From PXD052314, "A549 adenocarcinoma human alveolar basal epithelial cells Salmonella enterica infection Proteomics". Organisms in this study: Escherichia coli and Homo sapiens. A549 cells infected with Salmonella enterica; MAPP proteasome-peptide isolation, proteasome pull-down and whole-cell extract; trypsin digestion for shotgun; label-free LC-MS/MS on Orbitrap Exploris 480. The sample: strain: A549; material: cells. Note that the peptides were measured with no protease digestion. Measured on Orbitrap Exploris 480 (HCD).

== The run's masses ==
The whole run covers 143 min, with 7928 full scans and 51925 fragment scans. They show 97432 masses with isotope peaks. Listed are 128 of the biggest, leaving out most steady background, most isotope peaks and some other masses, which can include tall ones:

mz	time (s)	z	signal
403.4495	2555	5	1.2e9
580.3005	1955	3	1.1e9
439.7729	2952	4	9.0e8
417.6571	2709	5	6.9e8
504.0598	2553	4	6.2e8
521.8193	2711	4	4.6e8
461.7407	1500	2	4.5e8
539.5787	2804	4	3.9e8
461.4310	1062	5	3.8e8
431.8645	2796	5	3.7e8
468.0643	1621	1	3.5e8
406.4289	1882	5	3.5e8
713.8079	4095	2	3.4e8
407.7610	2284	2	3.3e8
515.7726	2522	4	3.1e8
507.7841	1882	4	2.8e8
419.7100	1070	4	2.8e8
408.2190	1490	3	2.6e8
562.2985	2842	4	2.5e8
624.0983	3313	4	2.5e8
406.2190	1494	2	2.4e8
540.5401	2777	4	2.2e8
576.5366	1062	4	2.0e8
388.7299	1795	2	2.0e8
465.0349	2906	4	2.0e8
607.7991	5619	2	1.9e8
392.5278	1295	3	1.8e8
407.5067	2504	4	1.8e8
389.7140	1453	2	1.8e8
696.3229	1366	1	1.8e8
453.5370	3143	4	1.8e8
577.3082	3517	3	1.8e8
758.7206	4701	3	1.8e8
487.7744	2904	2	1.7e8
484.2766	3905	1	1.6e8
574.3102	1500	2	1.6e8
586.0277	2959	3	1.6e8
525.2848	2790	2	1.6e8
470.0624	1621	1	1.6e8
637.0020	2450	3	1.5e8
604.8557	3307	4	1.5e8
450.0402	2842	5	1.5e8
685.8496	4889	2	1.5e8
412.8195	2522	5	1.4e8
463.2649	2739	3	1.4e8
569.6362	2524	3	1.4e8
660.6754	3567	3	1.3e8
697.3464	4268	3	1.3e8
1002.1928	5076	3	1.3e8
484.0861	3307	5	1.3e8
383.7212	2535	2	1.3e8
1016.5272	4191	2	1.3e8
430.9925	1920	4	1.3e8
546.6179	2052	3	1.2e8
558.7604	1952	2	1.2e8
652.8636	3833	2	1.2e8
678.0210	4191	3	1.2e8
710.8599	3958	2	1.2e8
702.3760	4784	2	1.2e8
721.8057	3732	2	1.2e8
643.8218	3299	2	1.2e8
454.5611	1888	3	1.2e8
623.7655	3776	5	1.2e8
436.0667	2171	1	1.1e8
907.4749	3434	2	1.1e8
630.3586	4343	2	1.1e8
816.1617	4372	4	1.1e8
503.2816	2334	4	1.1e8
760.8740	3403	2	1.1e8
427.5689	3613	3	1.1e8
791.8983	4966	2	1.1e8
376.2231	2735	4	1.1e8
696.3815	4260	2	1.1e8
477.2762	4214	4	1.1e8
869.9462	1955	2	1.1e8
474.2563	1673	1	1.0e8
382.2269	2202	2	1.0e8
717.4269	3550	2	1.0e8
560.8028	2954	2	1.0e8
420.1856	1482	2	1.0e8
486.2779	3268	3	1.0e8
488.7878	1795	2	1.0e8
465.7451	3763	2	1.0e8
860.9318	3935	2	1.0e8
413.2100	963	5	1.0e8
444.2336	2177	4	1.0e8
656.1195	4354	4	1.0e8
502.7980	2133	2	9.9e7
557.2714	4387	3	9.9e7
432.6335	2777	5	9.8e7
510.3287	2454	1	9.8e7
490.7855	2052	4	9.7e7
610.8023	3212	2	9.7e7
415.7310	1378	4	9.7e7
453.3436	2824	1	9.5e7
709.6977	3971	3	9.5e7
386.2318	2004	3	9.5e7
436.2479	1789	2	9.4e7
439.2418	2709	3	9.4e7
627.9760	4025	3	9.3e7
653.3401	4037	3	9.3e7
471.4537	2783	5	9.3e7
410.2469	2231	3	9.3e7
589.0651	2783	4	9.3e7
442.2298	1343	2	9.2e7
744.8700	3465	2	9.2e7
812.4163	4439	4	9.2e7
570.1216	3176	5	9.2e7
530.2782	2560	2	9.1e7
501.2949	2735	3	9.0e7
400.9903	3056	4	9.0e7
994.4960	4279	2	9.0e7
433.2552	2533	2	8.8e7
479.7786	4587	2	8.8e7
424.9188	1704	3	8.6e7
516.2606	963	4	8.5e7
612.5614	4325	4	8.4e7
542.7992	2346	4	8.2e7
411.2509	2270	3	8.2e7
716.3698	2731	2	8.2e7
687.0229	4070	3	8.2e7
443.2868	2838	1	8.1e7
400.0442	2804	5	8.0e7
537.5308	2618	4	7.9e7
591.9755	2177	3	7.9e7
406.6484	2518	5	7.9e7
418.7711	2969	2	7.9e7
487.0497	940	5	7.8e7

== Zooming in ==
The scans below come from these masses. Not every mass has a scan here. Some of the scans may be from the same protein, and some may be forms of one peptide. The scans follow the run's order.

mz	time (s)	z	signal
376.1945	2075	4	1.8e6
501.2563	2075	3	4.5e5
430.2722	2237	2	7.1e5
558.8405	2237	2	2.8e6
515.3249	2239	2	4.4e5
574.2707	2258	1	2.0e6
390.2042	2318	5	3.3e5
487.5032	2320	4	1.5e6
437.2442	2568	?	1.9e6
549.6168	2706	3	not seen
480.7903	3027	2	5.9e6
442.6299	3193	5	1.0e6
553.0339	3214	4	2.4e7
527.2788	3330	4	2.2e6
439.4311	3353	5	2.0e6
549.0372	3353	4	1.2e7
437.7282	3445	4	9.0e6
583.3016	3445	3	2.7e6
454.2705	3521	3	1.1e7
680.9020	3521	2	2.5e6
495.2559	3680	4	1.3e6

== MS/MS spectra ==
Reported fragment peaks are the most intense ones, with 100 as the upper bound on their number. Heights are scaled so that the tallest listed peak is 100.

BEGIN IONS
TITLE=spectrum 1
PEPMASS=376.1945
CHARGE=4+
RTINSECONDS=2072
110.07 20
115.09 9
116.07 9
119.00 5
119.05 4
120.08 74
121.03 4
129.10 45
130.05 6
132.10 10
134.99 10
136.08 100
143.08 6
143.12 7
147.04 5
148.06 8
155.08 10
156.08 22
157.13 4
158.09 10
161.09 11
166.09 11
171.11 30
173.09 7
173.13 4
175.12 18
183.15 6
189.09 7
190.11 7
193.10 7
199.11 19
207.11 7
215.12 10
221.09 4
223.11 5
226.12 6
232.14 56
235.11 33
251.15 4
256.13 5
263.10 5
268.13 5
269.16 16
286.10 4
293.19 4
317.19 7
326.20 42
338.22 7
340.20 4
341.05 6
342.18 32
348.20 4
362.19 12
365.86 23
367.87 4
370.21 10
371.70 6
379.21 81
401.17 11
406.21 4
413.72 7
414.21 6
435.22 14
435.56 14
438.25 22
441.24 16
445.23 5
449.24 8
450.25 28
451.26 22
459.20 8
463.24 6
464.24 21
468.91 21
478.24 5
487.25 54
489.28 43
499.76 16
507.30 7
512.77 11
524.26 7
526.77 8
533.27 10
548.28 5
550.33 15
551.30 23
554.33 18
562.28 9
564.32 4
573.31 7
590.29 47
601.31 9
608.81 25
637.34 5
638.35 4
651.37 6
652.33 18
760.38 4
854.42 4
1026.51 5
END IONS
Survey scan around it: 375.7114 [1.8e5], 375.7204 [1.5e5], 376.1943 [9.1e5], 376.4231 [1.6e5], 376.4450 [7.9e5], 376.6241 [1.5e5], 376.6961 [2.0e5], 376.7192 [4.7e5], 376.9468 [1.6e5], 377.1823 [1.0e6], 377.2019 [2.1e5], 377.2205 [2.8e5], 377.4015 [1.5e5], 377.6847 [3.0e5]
Assignments:
m/z 175.12: y1
m/z 232.14: y2
m/z 379.21: y3
m/z 190.11: y3^2
m/z 450.25: y4
m/z 760.38: y6
m/z 487.25: y8^2
m/z 551.30: y9^2
m/z 367.87: y9^3
m/z 608.81: y10^2
m/z 406.21: y10^3
m/z 652.33: y11^2
m/z 435.22: y11^3
m/z 468.91: y12^3
m/z 199.11: b2
m/z 401.17: b4
m/z 371.70: b7^2
m/z 445.23: b8^2
m/z 526.77: b9^2
m/z 562.28: b10^2
m/z 158.09: y1-NH3
m/z 215.12: y2-NH3
m/z 268.13: b3-H2O
m/z 256.13: b5-H2O^2
m/z 171.11: a2
m/z 161.09: internal TS-CO
m/z 189.09: internal TS
m/z 207.11: internal YA-CO
m/z 235.11: internal YA
m/z 524.26: internal GRFY
m/z 120.08: immonium F
m/z 136.08: immonium Y
m/z 435.56: y11^3 M+1
Top candidate: PTSDKGRFYAFGR - 0.99
Source protein: Elongation factor 2 (EEF2, P13639)

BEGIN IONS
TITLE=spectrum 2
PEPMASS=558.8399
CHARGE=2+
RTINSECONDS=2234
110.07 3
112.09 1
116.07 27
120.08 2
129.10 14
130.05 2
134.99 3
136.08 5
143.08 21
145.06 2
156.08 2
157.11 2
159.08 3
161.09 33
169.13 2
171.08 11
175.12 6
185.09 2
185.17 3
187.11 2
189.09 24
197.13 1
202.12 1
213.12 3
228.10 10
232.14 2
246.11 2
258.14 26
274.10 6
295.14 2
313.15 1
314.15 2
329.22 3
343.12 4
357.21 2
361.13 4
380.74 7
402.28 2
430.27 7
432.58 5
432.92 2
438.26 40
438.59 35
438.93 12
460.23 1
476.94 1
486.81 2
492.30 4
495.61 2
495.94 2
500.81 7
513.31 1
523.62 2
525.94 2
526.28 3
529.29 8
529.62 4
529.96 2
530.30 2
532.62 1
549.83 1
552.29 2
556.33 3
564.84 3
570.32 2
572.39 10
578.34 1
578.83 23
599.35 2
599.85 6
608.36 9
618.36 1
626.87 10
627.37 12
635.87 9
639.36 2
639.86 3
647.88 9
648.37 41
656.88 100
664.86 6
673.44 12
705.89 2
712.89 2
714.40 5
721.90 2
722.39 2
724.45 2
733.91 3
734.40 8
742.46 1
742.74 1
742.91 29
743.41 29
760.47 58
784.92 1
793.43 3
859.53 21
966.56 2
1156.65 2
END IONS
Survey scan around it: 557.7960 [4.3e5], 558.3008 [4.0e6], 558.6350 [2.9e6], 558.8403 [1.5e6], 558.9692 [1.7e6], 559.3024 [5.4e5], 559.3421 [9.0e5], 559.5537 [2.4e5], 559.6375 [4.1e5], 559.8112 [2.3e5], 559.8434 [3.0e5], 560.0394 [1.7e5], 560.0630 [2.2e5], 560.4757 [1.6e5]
Assignments:
m/z 175.12: y1
m/z 402.28: y3
m/z 572.39: y5
m/z 673.44: y6
m/z 760.47: y7
m/z 380.74: y7^2
m/z 859.53: y8
m/z 430.27: y8^2
m/z 486.81: y9^2
m/z 145.06: b2
m/z 258.14: b3
m/z 357.21: b4
m/z 157.11: y1-H2O
m/z 742.46: y7-H2O
m/z 329.22: a4
m/z 549.83: precursor-H2O^2
m/z 112.09: immonium R-NH3
Top candidate: SGLVSTGLKVR - 0.99
Source protein: Elongation factor 2 (EEF2, P13639)

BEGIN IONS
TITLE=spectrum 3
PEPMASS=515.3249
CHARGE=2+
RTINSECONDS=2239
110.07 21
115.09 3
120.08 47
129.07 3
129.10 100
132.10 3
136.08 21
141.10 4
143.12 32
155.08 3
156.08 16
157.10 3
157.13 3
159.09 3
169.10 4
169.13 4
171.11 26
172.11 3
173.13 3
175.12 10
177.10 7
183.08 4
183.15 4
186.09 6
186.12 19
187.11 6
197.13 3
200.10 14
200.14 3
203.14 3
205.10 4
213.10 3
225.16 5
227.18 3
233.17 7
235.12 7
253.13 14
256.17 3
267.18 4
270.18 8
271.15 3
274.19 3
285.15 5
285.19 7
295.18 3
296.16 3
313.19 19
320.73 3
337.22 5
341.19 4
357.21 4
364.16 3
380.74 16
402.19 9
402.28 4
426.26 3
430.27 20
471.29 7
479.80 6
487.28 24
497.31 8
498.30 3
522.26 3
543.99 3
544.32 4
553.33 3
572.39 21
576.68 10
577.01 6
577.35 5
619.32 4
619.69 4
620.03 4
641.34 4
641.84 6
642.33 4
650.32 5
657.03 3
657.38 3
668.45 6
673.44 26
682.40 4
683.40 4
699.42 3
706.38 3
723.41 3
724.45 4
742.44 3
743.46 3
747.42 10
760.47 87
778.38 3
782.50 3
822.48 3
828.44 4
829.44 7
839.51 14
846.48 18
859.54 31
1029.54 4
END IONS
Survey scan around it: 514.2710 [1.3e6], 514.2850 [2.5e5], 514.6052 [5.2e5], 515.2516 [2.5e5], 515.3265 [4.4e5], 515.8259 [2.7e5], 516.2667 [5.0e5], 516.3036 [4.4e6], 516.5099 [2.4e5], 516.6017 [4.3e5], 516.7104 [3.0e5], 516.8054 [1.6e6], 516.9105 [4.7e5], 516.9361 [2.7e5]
Relative to scan 2, this peptide measures about 87.03 Da lighter. Recurring here: scan 2's y1, y5, y6, y7, y7^2, y8 and y8^2. Shifted by that mass: that scan's b3 to 171.11 (b2 here), b4 to 270.18 (b3 here).
Assignments:
m/z 175.12: y1
m/z 274.19: y2
m/z 572.39: y5
m/z 673.44: y6
m/z 337.22: y6^2
m/z 760.47: y7
m/z 380.74: y7^2
m/z 859.54: y8
m/z 430.27: y8^2
m/z 171.11: b2
m/z 270.18: b3
m/z 357.21: b4
m/z 143.12: a2
Top candidate: GLVSTGLKVR - 0.99
Source protein: Elongation factor 2 (EEF2, P13639)

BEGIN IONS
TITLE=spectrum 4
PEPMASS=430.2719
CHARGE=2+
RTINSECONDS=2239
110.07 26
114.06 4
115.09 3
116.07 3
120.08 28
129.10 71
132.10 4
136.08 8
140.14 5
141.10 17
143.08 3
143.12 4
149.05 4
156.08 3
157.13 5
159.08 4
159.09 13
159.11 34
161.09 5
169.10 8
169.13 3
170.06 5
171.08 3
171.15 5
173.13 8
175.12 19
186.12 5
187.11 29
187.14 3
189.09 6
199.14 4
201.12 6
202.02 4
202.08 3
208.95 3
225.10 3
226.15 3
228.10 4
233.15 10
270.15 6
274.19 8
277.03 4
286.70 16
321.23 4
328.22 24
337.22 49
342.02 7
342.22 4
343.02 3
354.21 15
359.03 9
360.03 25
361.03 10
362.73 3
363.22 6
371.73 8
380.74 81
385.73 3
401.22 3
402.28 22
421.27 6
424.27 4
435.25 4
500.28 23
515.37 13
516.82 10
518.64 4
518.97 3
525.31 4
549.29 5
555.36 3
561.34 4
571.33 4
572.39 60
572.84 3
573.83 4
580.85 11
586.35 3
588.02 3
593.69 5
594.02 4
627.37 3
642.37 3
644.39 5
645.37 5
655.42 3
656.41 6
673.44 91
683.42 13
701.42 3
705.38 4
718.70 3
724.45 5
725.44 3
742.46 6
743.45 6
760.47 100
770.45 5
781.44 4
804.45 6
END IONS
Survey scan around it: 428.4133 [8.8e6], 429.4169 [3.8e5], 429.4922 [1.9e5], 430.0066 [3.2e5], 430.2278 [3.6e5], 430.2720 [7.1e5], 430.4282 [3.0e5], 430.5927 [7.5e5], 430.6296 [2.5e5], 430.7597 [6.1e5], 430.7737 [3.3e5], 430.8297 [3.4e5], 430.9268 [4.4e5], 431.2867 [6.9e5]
Compared with scan 3, the neutral mass is about 170.11 Da lighter. The peaks in common include scan 3's y1, y2, y5, y6, y6^2, y7 and y7^2. Shifted by that mass: scan 3's b4 to 187.11 (b2 here).
Assignments:
m/z 175.12: y1
m/z 274.19: y2
m/z 402.28: y3
m/z 515.37: y4
m/z 572.39: y5
m/z 286.70: y5^2
m/z 673.44: y6
m/z 337.22: y6^2
m/z 760.47: y7
m/z 380.74: y7^2
m/z 187.11: b2
m/z 586.35: b6
m/z 555.36: y5-NH3
m/z 656.41: y6-NH3
m/z 328.22: y6-H2O^2
m/z 742.46: y7-H2O
m/z 371.73: y7-H2O^2
m/z 169.10: b2-H2O
m/z 270.15: b3-H2O
m/z 159.11: a2
m/z 421.27: precursor-H2O^2
m/z 159.08: internal TG
m/z 161.09: internal ST-CO
m/z 171.08: internal ST-H2O
m/z 189.09: internal ST
Top candidate: VSTGLKVR - 0.99
Source protein: Elongation factor 2 (EEF2, P13639)

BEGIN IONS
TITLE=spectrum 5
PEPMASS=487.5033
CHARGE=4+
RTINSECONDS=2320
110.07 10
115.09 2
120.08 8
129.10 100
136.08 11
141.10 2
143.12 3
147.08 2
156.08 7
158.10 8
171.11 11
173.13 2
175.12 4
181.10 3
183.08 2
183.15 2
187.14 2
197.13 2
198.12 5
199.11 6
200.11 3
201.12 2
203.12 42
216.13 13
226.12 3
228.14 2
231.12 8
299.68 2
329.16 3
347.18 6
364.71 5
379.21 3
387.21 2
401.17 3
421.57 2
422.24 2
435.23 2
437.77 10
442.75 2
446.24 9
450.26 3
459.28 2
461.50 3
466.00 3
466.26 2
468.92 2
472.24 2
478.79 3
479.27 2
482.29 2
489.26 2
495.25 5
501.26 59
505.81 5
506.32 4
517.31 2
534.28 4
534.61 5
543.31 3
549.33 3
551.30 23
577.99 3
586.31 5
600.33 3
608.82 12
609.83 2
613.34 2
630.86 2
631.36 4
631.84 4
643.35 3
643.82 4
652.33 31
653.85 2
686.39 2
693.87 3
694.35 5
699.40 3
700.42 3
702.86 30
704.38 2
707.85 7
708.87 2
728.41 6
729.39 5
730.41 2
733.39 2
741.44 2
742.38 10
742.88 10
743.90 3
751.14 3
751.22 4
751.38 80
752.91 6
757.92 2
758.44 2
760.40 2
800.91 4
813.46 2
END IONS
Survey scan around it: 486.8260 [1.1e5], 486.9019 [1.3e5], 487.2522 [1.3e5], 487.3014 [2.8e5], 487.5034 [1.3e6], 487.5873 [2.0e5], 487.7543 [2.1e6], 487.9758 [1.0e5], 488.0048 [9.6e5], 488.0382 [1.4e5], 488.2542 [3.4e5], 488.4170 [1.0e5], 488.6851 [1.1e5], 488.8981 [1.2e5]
Against scan 1, this peptide measures about 445.24 Da heavier. Shared peaks include that scan's y1, y9^2, y10^2 and y11^2.
Assignments:
m/z 175.12: y1
m/z 551.30: y9^2
m/z 608.82: y10^2
m/z 652.33: y11^2
m/z 702.86: y12^2
m/z 751.38: y13^2
m/z 501.26: y13^3
m/z 800.91: y14^2
m/z 534.28: y14^3
m/z 216.13: b2
m/z 347.18: b3
m/z 446.24: b4
m/z 643.82: y11-NH3^2
m/z 742.38: y13-H2O^2
m/z 742.88: y13-NH3^2
m/z 198.12: b2-H2O
m/z 199.11: b2-NH3
m/z 329.16: b3-H2O
m/z 197.13: internal VP
m/z 203.12: internal MV-CO
m/z 231.12: internal MV
m/z 120.08: immonium F
m/z 136.08: immonium Y
m/z 534.61: y14^3 M+1
Top candidate: SKMVPTSDKGRFYAFGR - 0.99
Source protein: Elongation factor 2 (EEF2, P13639)

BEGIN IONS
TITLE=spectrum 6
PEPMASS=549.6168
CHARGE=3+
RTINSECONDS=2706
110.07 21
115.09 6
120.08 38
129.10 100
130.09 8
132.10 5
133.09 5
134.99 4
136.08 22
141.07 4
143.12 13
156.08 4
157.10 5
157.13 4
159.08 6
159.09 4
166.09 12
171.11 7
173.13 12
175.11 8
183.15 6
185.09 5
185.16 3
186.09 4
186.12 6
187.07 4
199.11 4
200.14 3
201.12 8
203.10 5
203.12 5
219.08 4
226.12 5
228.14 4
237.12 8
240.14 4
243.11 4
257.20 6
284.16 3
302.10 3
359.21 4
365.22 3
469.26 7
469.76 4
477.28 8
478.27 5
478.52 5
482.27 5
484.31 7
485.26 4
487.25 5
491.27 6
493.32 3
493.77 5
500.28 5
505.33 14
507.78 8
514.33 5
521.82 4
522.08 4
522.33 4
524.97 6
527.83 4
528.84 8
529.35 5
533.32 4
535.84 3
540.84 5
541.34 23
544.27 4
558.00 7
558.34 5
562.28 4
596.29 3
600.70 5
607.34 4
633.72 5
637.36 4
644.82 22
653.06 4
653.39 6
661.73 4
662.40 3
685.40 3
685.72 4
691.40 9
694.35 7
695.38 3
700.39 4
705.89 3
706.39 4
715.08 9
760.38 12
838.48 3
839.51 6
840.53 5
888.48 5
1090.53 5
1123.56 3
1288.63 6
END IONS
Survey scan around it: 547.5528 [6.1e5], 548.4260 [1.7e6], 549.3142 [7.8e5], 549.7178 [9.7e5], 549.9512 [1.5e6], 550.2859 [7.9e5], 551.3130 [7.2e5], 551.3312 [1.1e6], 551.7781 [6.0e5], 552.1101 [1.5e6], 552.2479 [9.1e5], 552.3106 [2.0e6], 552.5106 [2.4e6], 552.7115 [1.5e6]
Assignments:
m/z 166.09: y1
m/z 237.12: y2
m/z 760.38: y6
m/z 888.48: y7
m/z 1090.53: y9
m/z 596.29: y10^2
m/z 1288.63: y11
m/z 644.82: y11^2
m/z 694.35: y12^2
m/z 359.21: b3
m/z 120.08: immonium F
m/z 136.08: immonium Y
Top candidate: KMVPTSDKGRFYAF - 0.99
Source protein: Elongation factor 2 (EEF2, P13639)

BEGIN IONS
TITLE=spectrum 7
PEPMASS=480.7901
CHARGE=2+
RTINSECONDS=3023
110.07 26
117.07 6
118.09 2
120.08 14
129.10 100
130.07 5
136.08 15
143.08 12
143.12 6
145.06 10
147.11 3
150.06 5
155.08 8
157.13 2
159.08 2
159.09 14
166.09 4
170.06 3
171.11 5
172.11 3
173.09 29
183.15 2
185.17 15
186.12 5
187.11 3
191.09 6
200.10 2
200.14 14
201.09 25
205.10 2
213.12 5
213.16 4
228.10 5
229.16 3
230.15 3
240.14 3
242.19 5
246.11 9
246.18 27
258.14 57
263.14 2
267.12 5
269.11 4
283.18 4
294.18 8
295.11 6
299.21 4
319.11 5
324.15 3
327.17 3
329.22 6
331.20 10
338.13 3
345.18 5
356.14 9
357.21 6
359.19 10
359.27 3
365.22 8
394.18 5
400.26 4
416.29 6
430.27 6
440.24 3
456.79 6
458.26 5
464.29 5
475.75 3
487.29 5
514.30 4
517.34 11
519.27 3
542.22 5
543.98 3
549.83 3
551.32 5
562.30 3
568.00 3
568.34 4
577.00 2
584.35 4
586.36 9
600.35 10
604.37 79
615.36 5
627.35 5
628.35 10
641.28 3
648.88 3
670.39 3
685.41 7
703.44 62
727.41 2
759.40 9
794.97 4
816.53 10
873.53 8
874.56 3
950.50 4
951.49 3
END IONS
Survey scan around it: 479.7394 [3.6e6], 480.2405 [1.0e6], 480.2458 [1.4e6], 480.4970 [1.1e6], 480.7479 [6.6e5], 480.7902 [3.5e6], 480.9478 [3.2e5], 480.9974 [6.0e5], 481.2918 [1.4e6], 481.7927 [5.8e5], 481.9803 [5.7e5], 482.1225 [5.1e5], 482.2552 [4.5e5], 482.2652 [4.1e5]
Against scan 2, this peptide measures about 156.10 Da lighter. The peaks in common include scan 2's b2, b3 and b4. Moved by the same mass: that scan's y3 to 246.18 (y2 here), y5 to 416.29 (y4 here), y6 to 517.34 (y5 here), y7 to 604.37 (y6 here), y8 to 703.44 (y7 here).
Assignments:
m/z 118.09: y1
m/z 246.18: y2
m/z 359.27: y3
m/z 416.29: y4
m/z 517.34: y5
m/z 604.37: y6
m/z 703.44: y7
m/z 816.53: y8
m/z 873.53: y9
m/z 145.06: b2
m/z 258.14: b3
m/z 357.21: b4
m/z 229.16: y2-NH3
m/z 586.36: y6-H2O
m/z 240.14: b3-H2O
m/z 117.07: a2
m/z 230.15: a3
m/z 329.22: a4
m/z 228.10: internal STG-H2O
m/z 246.11: internal STG
m/z 299.21: internal GLK
m/z 345.18: internal VSTG
m/z 359.19: internal STGL
Top candidate: SGLVSTGLKV - 0.99
Source protein: Elongation factor 2 (EEF2, P13639)

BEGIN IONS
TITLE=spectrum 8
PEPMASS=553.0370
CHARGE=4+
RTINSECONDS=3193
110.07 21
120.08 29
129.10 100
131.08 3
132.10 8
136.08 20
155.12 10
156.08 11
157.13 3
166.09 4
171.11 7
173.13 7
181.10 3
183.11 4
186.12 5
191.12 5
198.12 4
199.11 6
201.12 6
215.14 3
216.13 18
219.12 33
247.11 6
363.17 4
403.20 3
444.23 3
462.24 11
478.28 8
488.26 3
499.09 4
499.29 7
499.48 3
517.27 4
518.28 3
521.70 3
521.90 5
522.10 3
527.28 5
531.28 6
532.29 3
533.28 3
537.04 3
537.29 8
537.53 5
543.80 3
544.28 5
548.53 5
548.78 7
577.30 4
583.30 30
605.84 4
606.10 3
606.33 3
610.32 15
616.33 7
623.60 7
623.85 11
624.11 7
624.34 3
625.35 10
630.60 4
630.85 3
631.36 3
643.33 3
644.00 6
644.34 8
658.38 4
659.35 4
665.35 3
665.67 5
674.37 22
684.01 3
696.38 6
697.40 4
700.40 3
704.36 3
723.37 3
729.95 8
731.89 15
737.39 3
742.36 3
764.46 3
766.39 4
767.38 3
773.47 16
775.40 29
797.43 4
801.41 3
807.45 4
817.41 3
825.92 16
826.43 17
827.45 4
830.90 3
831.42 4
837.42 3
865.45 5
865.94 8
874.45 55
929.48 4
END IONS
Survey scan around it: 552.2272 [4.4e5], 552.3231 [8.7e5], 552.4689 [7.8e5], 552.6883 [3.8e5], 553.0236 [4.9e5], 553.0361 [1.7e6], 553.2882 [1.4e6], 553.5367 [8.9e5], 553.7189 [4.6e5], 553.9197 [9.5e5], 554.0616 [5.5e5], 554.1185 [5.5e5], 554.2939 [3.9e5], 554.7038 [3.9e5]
Assignments:
m/z 166.09: y1
m/z 478.28: y4
m/z 625.35: y5
m/z 696.38: y6
m/z 610.32: y10^2
m/z 674.37: y11^2
m/z 731.89: y12^2
m/z 488.26: y12^3
m/z 775.40: y13^2
m/z 517.27: y13^3
m/z 825.92: y14^2
m/z 874.45: y15^2
m/z 583.30: y15^3
m/z 616.33: y16^3
m/z 531.28: y18^4
m/z 216.13: b2
m/z 363.17: b3
m/z 462.24: b4
m/z 723.37: y12-NH3^2
m/z 766.39: y13-H2O^2
m/z 817.41: y14-NH3^2
m/z 865.45: y15-H2O^2
m/z 865.94: y15-NH3^2
m/z 198.12: b2-H2O
m/z 199.11: b2-NH3
m/z 444.23: b4-H2O
m/z 548.53: precursor-H2O^4
m/z 548.78: precursor-NH3^4
m/z 186.12: internal KG
m/z 219.12: internal M[Oxidation]V-CO
m/z 247.11: internal M[Oxidation]V
m/z 120.08: immonium F
m/z 136.08: immonium Y
m/z 826.43: y14^2 M+1
Top candidate: SKM[Oxidation]VPTSDKGRFYAFGRVF - 0.99
Source protein: Elongation factor 2 (EEF2, P13639)

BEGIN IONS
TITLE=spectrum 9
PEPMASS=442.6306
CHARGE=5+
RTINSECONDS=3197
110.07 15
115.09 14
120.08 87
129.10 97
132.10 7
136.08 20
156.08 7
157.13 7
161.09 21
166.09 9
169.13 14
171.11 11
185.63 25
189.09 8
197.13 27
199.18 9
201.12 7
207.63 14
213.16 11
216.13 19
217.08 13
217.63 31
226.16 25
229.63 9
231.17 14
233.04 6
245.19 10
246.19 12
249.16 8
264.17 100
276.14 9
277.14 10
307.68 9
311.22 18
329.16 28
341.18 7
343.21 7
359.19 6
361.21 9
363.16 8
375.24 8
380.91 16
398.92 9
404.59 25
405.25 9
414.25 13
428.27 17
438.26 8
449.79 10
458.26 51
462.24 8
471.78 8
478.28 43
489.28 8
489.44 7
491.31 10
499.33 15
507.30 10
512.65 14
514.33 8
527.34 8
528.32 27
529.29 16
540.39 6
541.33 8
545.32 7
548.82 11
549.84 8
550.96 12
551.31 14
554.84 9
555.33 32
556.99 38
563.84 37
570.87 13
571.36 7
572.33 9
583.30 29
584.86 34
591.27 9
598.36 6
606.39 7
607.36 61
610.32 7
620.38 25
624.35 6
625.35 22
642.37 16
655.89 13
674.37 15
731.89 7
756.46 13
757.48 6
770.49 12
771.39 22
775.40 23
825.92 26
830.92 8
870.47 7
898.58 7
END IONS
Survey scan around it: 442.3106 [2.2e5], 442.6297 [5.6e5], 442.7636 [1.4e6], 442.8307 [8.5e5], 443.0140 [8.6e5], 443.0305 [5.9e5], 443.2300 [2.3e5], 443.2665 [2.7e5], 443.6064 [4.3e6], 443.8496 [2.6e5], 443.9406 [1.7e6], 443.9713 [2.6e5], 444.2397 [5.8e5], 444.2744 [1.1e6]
Same neutral mass as scan 8, at another charge and at about the same time. Shared peaks include scan 8's y4, y5, y10^2, y11^2, y12^2, y13^2, y14^2 and y15^3.
Assignments:
m/z 166.09: y1
m/z 478.28: y4
m/z 625.35: y5
m/z 610.32: y10^2
m/z 674.37: y11^2
m/z 731.89: y12^2
m/z 775.40: y13^2
m/z 825.92: y14^2
m/z 583.30: y15^3
m/z 216.13: b2
m/z 462.24: b4
m/z 120.08: immonium F
m/z 136.08: immonium Y
Top candidate: SKM[Oxidation]VPTSDKGRFYAFGRVF - 0.99
Source protein: Elongation factor 2 (EEF2, P13639)
Another precursor seems to contribute: GDRLLSEVKKLAPKDV/4 at m/z 442.76, with b3 329.16, y3 361.21, y4 458.26, b5 555.33, b8 870.47

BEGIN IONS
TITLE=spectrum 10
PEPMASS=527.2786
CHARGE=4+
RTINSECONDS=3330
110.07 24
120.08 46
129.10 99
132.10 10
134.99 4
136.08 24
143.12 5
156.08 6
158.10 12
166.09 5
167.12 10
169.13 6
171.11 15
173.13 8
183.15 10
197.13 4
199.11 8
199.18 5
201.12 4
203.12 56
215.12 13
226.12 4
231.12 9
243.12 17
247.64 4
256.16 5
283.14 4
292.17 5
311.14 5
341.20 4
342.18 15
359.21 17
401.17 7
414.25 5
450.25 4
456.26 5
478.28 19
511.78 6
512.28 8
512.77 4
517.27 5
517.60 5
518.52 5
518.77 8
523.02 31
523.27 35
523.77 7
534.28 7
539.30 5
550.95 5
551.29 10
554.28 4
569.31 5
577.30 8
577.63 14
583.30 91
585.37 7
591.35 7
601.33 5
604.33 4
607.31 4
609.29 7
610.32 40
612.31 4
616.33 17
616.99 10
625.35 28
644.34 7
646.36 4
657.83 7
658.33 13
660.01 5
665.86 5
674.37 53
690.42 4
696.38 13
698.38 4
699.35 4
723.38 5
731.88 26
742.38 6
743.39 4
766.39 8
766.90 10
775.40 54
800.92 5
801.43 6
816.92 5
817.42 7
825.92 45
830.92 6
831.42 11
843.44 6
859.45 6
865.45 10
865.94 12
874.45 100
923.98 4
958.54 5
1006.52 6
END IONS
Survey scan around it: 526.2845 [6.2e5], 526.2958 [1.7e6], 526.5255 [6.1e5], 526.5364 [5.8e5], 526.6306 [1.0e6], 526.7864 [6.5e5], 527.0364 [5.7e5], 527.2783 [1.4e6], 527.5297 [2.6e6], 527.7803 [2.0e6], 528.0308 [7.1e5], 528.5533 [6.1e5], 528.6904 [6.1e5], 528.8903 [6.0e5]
Compared with scan 6, this peptide measures about 459.26 Da heavier. Shared peaks include that scan's b3 and y1. Moved by the same mass, divided by the ion's charge: that scan's y2 to 696.38 (y6 here), y10^2 to 825.92 (y14^2 here), y11^2 to 874.45 (y15^2 here), y12^2 to 923.98 (y16^2 here).
Assignments:
m/z 166.09: y1
m/z 478.28: y4
m/z 625.35: y5
m/z 696.38: y6
m/z 859.45: y7
m/z 1006.52: y8
m/z 610.32: y10^2
m/z 674.37: y11^2
m/z 731.88: y12^2
m/z 775.40: y13^2
m/z 517.27: y13^3
m/z 825.92: y14^2
m/z 550.95: y14^3
m/z 874.45: y15^2
m/z 583.30: y15^3
m/z 923.98: y16^2
m/z 616.33: y16^3
m/z 660.01: y17^3
m/z 359.21: b3
m/z 456.26: b4
m/z 665.86: y11-NH3^2
m/z 766.39: y13-H2O^2
m/z 816.92: y14-H2O^2
m/z 817.42: y14-NH3^2
m/z 865.45: y15-H2O^2
m/z 865.94: y15-NH3^2
m/z 243.12: b2-NH3
m/z 341.20: b3-H2O
m/z 342.18: b3-NH3
m/z 539.30: b5-H2O
m/z 523.02: precursor-NH3^4
m/z 169.13: internal VP-CO
m/z 171.11: internal PT-CO
m/z 197.13: internal VP
m/z 199.11: internal PT
m/z 203.12: internal MV-CO
m/z 231.12: internal MV
m/z 283.14: internal FY-CO
m/z 311.14: internal FY
m/z 401.17: internal PTSD
m/z 120.08: immonium F
m/z 136.08: immonium Y
m/z 523.27: precursor-NH3^4 M+1
Top candidate: KMVPTSDKGRFYAFGRVF - 0.99
Source protein: Elongation factor 2 (EEF2, P13639)

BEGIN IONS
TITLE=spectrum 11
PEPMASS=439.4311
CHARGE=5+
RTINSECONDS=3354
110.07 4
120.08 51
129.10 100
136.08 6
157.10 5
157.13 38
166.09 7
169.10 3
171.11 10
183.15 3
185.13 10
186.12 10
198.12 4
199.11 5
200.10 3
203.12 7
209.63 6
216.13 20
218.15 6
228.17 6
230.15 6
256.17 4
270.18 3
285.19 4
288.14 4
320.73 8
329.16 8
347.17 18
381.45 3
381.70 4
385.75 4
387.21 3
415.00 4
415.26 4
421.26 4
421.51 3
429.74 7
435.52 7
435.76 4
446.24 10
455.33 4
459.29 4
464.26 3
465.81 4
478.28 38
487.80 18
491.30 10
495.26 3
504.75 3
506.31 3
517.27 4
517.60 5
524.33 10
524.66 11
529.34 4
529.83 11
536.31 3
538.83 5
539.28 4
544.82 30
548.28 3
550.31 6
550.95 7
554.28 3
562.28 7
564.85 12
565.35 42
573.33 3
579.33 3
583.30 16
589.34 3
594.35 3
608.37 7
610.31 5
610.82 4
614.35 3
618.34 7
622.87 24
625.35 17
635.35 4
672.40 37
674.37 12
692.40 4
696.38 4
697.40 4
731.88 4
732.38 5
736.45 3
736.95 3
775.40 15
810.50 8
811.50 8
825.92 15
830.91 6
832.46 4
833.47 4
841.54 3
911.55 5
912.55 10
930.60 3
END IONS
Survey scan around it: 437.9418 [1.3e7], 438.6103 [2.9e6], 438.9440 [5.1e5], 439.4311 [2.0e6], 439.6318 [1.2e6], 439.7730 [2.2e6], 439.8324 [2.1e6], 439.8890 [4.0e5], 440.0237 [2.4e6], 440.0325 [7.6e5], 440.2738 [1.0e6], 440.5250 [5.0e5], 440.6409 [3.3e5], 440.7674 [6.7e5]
Relative to scan 9, this peptide measures about 16.00 Da lighter. The peaks in common include that scan's y1, y4, y5, y11^2, y12^2, y13^2, y14^2 and y15^3. Moved by the same mass: scan 9's b4 to 446.24.
Assignments:
m/z 166.09: y1
m/z 421.26: y3
m/z 478.28: y4
m/z 625.35: y5
m/z 696.38: y6
m/z 674.37: y11^2
m/z 731.88: y12^2
m/z 775.40: y13^2
m/z 517.27: y13^3
m/z 825.92: y14^2
m/z 550.95: y14^3
m/z 583.30: y15^3
m/z 216.13: b2
m/z 347.17: b3
m/z 446.24: b4
m/z 198.12: b2-H2O
m/z 199.11: b2-NH3
m/z 329.16: b3-H2O
m/z 120.08: immonium F
m/z 136.08: immonium Y
m/z 517.60: y13^3 M+1
m/z 732.38: y12^2 M+1
Top candidate: SKMVPTSDKGRFYAFGRVF - 0.99
Source protein: Elongation factor 2 (EEF2, P13639)

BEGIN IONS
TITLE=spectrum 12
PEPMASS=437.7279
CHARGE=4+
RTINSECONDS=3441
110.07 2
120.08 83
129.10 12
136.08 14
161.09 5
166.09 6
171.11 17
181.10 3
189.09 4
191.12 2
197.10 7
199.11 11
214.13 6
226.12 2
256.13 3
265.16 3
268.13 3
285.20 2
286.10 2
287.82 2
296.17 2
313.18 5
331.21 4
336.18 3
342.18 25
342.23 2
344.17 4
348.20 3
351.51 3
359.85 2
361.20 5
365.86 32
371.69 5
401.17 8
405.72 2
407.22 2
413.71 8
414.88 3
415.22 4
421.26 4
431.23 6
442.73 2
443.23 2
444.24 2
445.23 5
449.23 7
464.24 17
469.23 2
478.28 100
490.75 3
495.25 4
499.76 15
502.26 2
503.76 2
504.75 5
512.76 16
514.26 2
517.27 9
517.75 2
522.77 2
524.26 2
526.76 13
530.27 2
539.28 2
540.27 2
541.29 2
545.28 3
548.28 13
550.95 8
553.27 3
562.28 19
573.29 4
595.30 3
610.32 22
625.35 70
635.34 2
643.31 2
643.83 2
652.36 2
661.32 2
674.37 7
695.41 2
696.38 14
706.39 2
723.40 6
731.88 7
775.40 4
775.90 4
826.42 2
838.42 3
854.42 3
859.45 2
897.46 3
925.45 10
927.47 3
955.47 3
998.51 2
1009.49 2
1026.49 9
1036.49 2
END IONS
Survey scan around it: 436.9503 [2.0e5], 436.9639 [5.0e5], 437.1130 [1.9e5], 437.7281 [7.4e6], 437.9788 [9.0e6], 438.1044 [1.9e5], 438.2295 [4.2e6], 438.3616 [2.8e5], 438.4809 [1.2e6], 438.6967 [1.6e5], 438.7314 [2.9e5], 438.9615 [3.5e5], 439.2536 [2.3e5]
Compared with scan 1, the neutral mass is about 246.13 Da heavier. Recurring here: scan 1's b2, b4, b7^2, b8^2, b9^2 and b10^2. Shifted by that mass, divided by the ion's charge: that scan's y1 to 421.26 (y3 here), y2 to 478.28 (y4 here), y3 to 625.35 (y5 here), y3^2 to 313.18 (y5^2 here), y4 to 696.38 (y6 here).
Assignments:
m/z 166.09: y1
m/z 265.16: y2
m/z 421.26: y3
m/z 478.28: y4
m/z 625.35: y5
m/z 313.18: y5^2
m/z 696.38: y6
m/z 859.45: y7
m/z 503.76: y8^2
m/z 610.32: y10^2
m/z 407.22: y10^3
m/z 674.37: y11^2
m/z 731.88: y12^2
m/z 775.40: y13^2
m/z 517.27: y13^3
m/z 550.95: y14^3
m/z 199.11: b2
m/z 401.17: b4
m/z 371.69: b7^2
m/z 445.23: b8^2
m/z 526.76: b9^2
m/z 351.51: b9^3
m/z 562.28: b10^2
m/z 495.25: b13^3
m/z 573.29: y9-NH3^2
m/z 181.10: b2-H2O
m/z 268.13: b3-H2O
m/z 256.13: b5-H2O^2
m/z 517.75: b9-H2O^2
m/z 553.27: b10-H2O^2
m/z 171.11: a2
m/z 161.09: internal TS-CO
m/z 189.09: internal TS
m/z 214.13: internal GR
m/z 361.20: internal GRF
m/z 524.26: internal GRFY
m/z 120.08: immonium F
m/z 136.08: immonium Y
m/z 775.90: y13^2 M+1
Top candidate: PTSDKGRFYAFGRVF - 0.99
Source protein: Elongation factor 2 (EEF2, P13639)

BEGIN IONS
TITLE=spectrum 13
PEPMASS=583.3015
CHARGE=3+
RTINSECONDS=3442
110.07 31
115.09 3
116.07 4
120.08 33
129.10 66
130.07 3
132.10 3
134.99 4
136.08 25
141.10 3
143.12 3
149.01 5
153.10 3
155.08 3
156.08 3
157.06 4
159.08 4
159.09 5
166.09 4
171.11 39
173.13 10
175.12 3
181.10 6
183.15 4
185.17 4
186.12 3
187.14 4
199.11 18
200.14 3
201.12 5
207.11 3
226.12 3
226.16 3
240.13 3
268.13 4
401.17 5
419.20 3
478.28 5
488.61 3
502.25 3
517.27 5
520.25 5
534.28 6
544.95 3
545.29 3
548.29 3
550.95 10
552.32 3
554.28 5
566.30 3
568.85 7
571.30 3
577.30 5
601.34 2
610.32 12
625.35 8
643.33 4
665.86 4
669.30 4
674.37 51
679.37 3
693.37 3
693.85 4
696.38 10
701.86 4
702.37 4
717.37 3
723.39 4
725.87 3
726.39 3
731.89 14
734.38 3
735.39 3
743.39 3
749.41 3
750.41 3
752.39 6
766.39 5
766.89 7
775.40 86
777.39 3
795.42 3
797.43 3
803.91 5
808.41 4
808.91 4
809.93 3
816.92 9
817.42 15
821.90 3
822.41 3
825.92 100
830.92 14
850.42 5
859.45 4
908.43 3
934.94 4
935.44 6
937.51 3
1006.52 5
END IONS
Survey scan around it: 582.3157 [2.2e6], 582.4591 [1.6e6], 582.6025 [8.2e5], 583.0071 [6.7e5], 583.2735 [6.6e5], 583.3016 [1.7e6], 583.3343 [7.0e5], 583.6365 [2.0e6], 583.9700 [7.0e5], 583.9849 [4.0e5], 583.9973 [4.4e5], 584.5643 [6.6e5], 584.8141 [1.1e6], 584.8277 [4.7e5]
Same neutral mass as scan 12, in a different charge state and at about the same time. The peaks in common include that scan's y6, y7, y10^2, y11^2, y12^2, y13^2, y13^3 and y14^3.
Assignments:
m/z 166.09: y1
m/z 478.28: y4
m/z 625.35: y5
m/z 696.38: y6
m/z 859.45: y7
m/z 1006.52: y8
m/z 610.32: y10^2
m/z 674.37: y11^2
m/z 731.89: y12^2
m/z 775.40: y13^2
m/z 517.27: y13^3
m/z 825.92: y14^2
m/z 550.95: y14^3
m/z 199.11: b2
m/z 401.17: b4
m/z 665.86: y11-NH3^2
m/z 766.39: y13-H2O^2
m/z 766.89: y13-NH3^2
m/z 816.92: y14-H2O^2
m/z 817.42: y14-NH3^2
m/z 181.10: b2-H2O
m/z 268.13: b3-H2O
m/z 171.11: a2
m/z 577.30: precursor-H2O^3
m/z 186.12: internal KG
m/z 120.08: immonium F
m/z 136.08: immonium Y
Top candidate: PTSDKGRFYAFGRVF - 0.99
Source protein: Elongation factor 2 (EEF2, P13639)

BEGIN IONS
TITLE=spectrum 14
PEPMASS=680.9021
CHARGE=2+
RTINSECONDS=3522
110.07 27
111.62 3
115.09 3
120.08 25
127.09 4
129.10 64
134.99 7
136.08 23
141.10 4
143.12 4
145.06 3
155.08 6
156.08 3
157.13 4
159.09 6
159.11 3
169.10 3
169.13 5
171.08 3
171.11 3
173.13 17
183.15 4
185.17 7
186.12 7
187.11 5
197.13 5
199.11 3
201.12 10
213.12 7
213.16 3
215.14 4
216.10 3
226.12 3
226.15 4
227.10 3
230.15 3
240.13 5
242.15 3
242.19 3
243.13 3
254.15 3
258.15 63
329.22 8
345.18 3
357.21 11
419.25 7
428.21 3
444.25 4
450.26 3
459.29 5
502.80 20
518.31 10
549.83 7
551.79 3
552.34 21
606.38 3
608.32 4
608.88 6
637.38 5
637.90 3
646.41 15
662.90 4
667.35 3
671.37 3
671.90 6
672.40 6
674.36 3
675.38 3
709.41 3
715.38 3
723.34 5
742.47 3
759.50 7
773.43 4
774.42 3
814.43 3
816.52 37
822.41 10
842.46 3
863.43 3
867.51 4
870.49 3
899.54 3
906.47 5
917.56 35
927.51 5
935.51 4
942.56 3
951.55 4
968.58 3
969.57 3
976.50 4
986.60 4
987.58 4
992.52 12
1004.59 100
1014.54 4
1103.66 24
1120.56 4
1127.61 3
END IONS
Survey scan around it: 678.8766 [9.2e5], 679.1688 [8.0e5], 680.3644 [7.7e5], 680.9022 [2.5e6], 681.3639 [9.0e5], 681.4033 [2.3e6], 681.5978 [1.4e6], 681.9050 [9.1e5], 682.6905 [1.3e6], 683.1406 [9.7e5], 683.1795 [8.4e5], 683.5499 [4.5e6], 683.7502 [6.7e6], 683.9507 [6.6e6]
Against scan 2, this peptide measures about 244.12 Da heavier. The peaks in common include scan 2's b2, b3 and b4. Shifted by that mass: that scan's y1 to 419.25 (y3 here), y3 to 646.41 (y5 here), y5 to 816.52 (y7 here), y6 to 917.56 (y8 here), y7 to 1004.59 (y9 here).
Assignments:
m/z 419.25: y3
m/z 518.31: y4
m/z 646.41: y5
m/z 759.50: y6
m/z 816.52: y7
m/z 917.56: y8
m/z 459.29: y8^2
m/z 1004.59: y9
m/z 502.80: y9^2
m/z 1103.66: y10
m/z 552.34: y10^2
m/z 608.88: y11^2
m/z 637.38: y12^2
m/z 145.06: b2
m/z 258.15: b3
m/z 357.21: b4
m/z 444.25: b5
m/z 942.56: b10
m/z 549.83: b11^2
m/z 606.38: b12^2
m/z 742.47: y6-NH3
m/z 899.54: y8-H2O
m/z 987.58: y9-NH3
m/z 240.13: b3-H2O
m/z 230.15: a3
m/z 329.22: a4
m/z 671.90: precursor-H2O^2
m/z 143.12: internal GL-CO
m/z 159.11: internal VS-CO
m/z 169.10: internal VS-H2O
m/z 171.11: internal GL
m/z 185.17: internal LV-CO
m/z 187.11: internal VS
m/z 213.16: internal LV
m/z 242.19: internal LK
m/z 345.18: internal VSTG
m/z 672.40: precursor-H2O^2 M+1
Top candidate: SGLVSTGLKVRIM - 0.99
Source protein: Elongation factor 2 (EEF2, P13639)

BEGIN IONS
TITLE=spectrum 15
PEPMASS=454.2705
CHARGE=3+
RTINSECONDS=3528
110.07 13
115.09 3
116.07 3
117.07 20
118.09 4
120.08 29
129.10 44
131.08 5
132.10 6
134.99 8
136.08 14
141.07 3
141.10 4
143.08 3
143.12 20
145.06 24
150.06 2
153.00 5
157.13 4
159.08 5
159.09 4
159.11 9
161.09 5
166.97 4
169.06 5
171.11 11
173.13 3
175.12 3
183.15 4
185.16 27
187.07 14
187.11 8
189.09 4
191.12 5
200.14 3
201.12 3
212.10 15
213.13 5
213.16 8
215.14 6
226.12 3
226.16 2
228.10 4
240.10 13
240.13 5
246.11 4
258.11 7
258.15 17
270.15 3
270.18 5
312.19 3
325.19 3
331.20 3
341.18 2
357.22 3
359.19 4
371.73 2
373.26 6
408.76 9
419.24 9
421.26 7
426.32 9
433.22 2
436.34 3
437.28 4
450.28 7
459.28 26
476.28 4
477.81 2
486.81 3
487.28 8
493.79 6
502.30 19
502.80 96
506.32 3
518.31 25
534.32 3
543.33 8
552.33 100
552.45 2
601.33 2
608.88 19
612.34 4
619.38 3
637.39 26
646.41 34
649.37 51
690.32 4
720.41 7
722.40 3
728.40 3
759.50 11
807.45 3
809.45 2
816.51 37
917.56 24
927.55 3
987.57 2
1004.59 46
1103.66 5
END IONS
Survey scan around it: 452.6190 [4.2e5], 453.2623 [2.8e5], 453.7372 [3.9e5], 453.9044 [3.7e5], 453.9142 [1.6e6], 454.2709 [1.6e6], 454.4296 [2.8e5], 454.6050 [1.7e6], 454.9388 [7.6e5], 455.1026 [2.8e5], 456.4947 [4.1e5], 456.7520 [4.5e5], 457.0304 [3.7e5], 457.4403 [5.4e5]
The same neutral mass as scan 14, at another charge and at about the same time. Recurring here: that scan's y8, y8^2, y9, y9^2, y10, y10^2, y11^2 and y12^2.
Assignments:
m/z 150.06: y1
m/z 419.24: y3
m/z 518.31: y4
m/z 646.41: y5
m/z 759.50: y6
m/z 816.51: y7
m/z 408.76: y7^2
m/z 917.56: y8
m/z 459.28: y8^2
m/z 1004.59: y9
m/z 502.80: y9^2
m/z 1103.66: y10
m/z 552.33: y10^2
m/z 608.88: y11^2
m/z 637.39: y12^2
m/z 145.06: b2
m/z 258.15: b3
m/z 357.22: b4
m/z 371.73: y6-NH3^2
m/z 450.28: y8-H2O^2
m/z 987.57: y9-NH3
m/z 493.79: y9-H2O^2
m/z 543.33: y10-H2O^2
m/z 240.13: b3-H2O
m/z 117.07: a2
m/z 131.08: internal TG-CO
m/z 141.07: internal TG-H2O
m/z 143.12: internal GL-CO
m/z 159.08: internal TG
m/z 159.11: internal VS-CO
m/z 161.09: internal ST-CO
m/z 171.11: internal GL
m/z 185.16: internal LV-CO
m/z 187.11: internal VS
m/z 189.09: internal ST
m/z 213.16: internal LV
m/z 228.10: internal STG-H2O
m/z 246.11: internal STG
m/z 270.18: internal GLV
m/z 359.19: internal STGL
Top candidate: SGLVSTGLKVRIM - 0.99
Source protein: Elongation factor 2 (EEF2, P13639)

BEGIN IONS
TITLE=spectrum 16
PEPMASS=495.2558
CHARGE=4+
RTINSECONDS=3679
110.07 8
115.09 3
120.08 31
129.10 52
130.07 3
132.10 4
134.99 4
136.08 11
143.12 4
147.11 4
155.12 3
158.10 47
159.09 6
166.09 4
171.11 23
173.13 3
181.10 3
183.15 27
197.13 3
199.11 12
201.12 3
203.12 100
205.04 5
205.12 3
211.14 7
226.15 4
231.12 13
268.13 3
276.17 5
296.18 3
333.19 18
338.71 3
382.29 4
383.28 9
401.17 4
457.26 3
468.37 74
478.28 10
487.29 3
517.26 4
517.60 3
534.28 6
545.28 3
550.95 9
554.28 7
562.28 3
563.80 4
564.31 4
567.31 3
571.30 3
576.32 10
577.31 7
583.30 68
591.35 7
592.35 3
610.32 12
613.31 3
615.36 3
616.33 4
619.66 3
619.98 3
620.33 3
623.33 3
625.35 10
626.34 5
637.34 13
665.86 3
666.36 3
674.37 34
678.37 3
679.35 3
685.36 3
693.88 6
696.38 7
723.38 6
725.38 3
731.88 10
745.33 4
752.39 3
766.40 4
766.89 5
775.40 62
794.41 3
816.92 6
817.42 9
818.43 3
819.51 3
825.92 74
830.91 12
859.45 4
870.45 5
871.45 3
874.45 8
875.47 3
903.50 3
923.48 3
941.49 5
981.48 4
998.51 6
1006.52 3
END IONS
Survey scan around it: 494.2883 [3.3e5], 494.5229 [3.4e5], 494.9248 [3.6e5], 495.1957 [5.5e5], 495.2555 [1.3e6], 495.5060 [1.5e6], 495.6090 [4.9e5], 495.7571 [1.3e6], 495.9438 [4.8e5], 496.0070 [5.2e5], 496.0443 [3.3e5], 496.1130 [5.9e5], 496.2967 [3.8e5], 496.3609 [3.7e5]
Relative to scan 10, the neutral mass is about 128.09 Da lighter. Recurring here: that scan's y11^2, y12^2, y13^2, y14^2, y14^3, y15^2, y15^3 and y16^3. Moved by the same mass: scan 10's b3 to 231.12 (b2 here).
Assignments:
m/z 166.09: y1
m/z 478.28: y4
m/z 625.35: y5
m/z 696.38: y6
m/z 859.45: y7
m/z 1006.52: y8
m/z 610.32: y10^2
m/z 674.37: y11^2
m/z 731.88: y12^2
m/z 775.40: y13^2
m/z 825.92: y14^2
m/z 550.95: y14^3
m/z 874.45: y15^2
m/z 583.30: y15^3
m/z 616.33: y16^3
m/z 231.12: b2
m/z 679.35: y6-NH3
m/z 665.86: y11-NH3^2
m/z 766.40: y13-H2O^2
m/z 766.89: y13-NH3^2
m/z 816.92: y14-H2O^2
m/z 817.42: y14-NH3^2
m/z 203.12: a2
m/z 171.11: internal PT-CO
m/z 181.10: internal PT-H2O
m/z 197.13: internal VP
m/z 199.11: internal PT
m/z 401.17: internal PTSD
m/z 120.08: immonium F
m/z 136.08: immonium Y
m/z 666.36: y11-NH3^2 M+1
Top candidate: MVPTSDKGRFYAFGRVF - 0.99
Source protein: Elongation factor 2 (EEF2, P13639)

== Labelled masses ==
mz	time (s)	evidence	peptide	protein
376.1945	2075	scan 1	PTSDKGRFYAFGR	EEF2
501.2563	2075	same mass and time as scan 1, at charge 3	PTSDKGRFYAFGR	EEF2
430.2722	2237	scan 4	VSTGLKVR	EEF2
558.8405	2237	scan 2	SGLVSTGLKVR	EEF2
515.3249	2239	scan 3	GLVSTGLKVR	EEF2
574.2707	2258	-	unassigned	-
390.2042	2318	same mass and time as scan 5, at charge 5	SKMVPTSDKGRFYAFGR	EEF2
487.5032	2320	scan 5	SKMVPTSDKGRFYAFGR	EEF2
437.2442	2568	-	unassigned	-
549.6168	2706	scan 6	KMVPTSDKGRFYAF	EEF2
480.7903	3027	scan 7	SGLVSTGLKV	EEF2
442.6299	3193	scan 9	SKM[Oxidation]VPTSDKGRFYAFGRVF	EEF2
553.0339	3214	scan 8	SKM[Oxidation]VPTSDKGRFYAFGRVF	EEF2
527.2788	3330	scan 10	KMVPTSDKGRFYAFGRVF	EEF2
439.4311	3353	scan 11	SKMVPTSDKGRFYAFGRVF	EEF2
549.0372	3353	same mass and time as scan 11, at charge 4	SKMVPTSDKGRFYAFGRVF	EEF2
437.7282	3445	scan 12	PTSDKGRFYAFGRVF	EEF2
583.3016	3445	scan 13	PTSDKGRFYAFGRVF	EEF2
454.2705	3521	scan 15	SGLVSTGLKVRIM	EEF2
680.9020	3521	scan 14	SGLVSTGLKVRIM	EEF2
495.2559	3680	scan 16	MVPTSDKGRFYAFGRVF	EEF2

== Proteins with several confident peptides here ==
- Scans 1, 2, 3, 4, 5, 6, 7, 8, 9, 10, 11, 12, 13, 14, 15 and 16: 12 peptides of Elongation factor 2 (EEF2, P13639). These scans cover residues 399-430 of its 858 residues.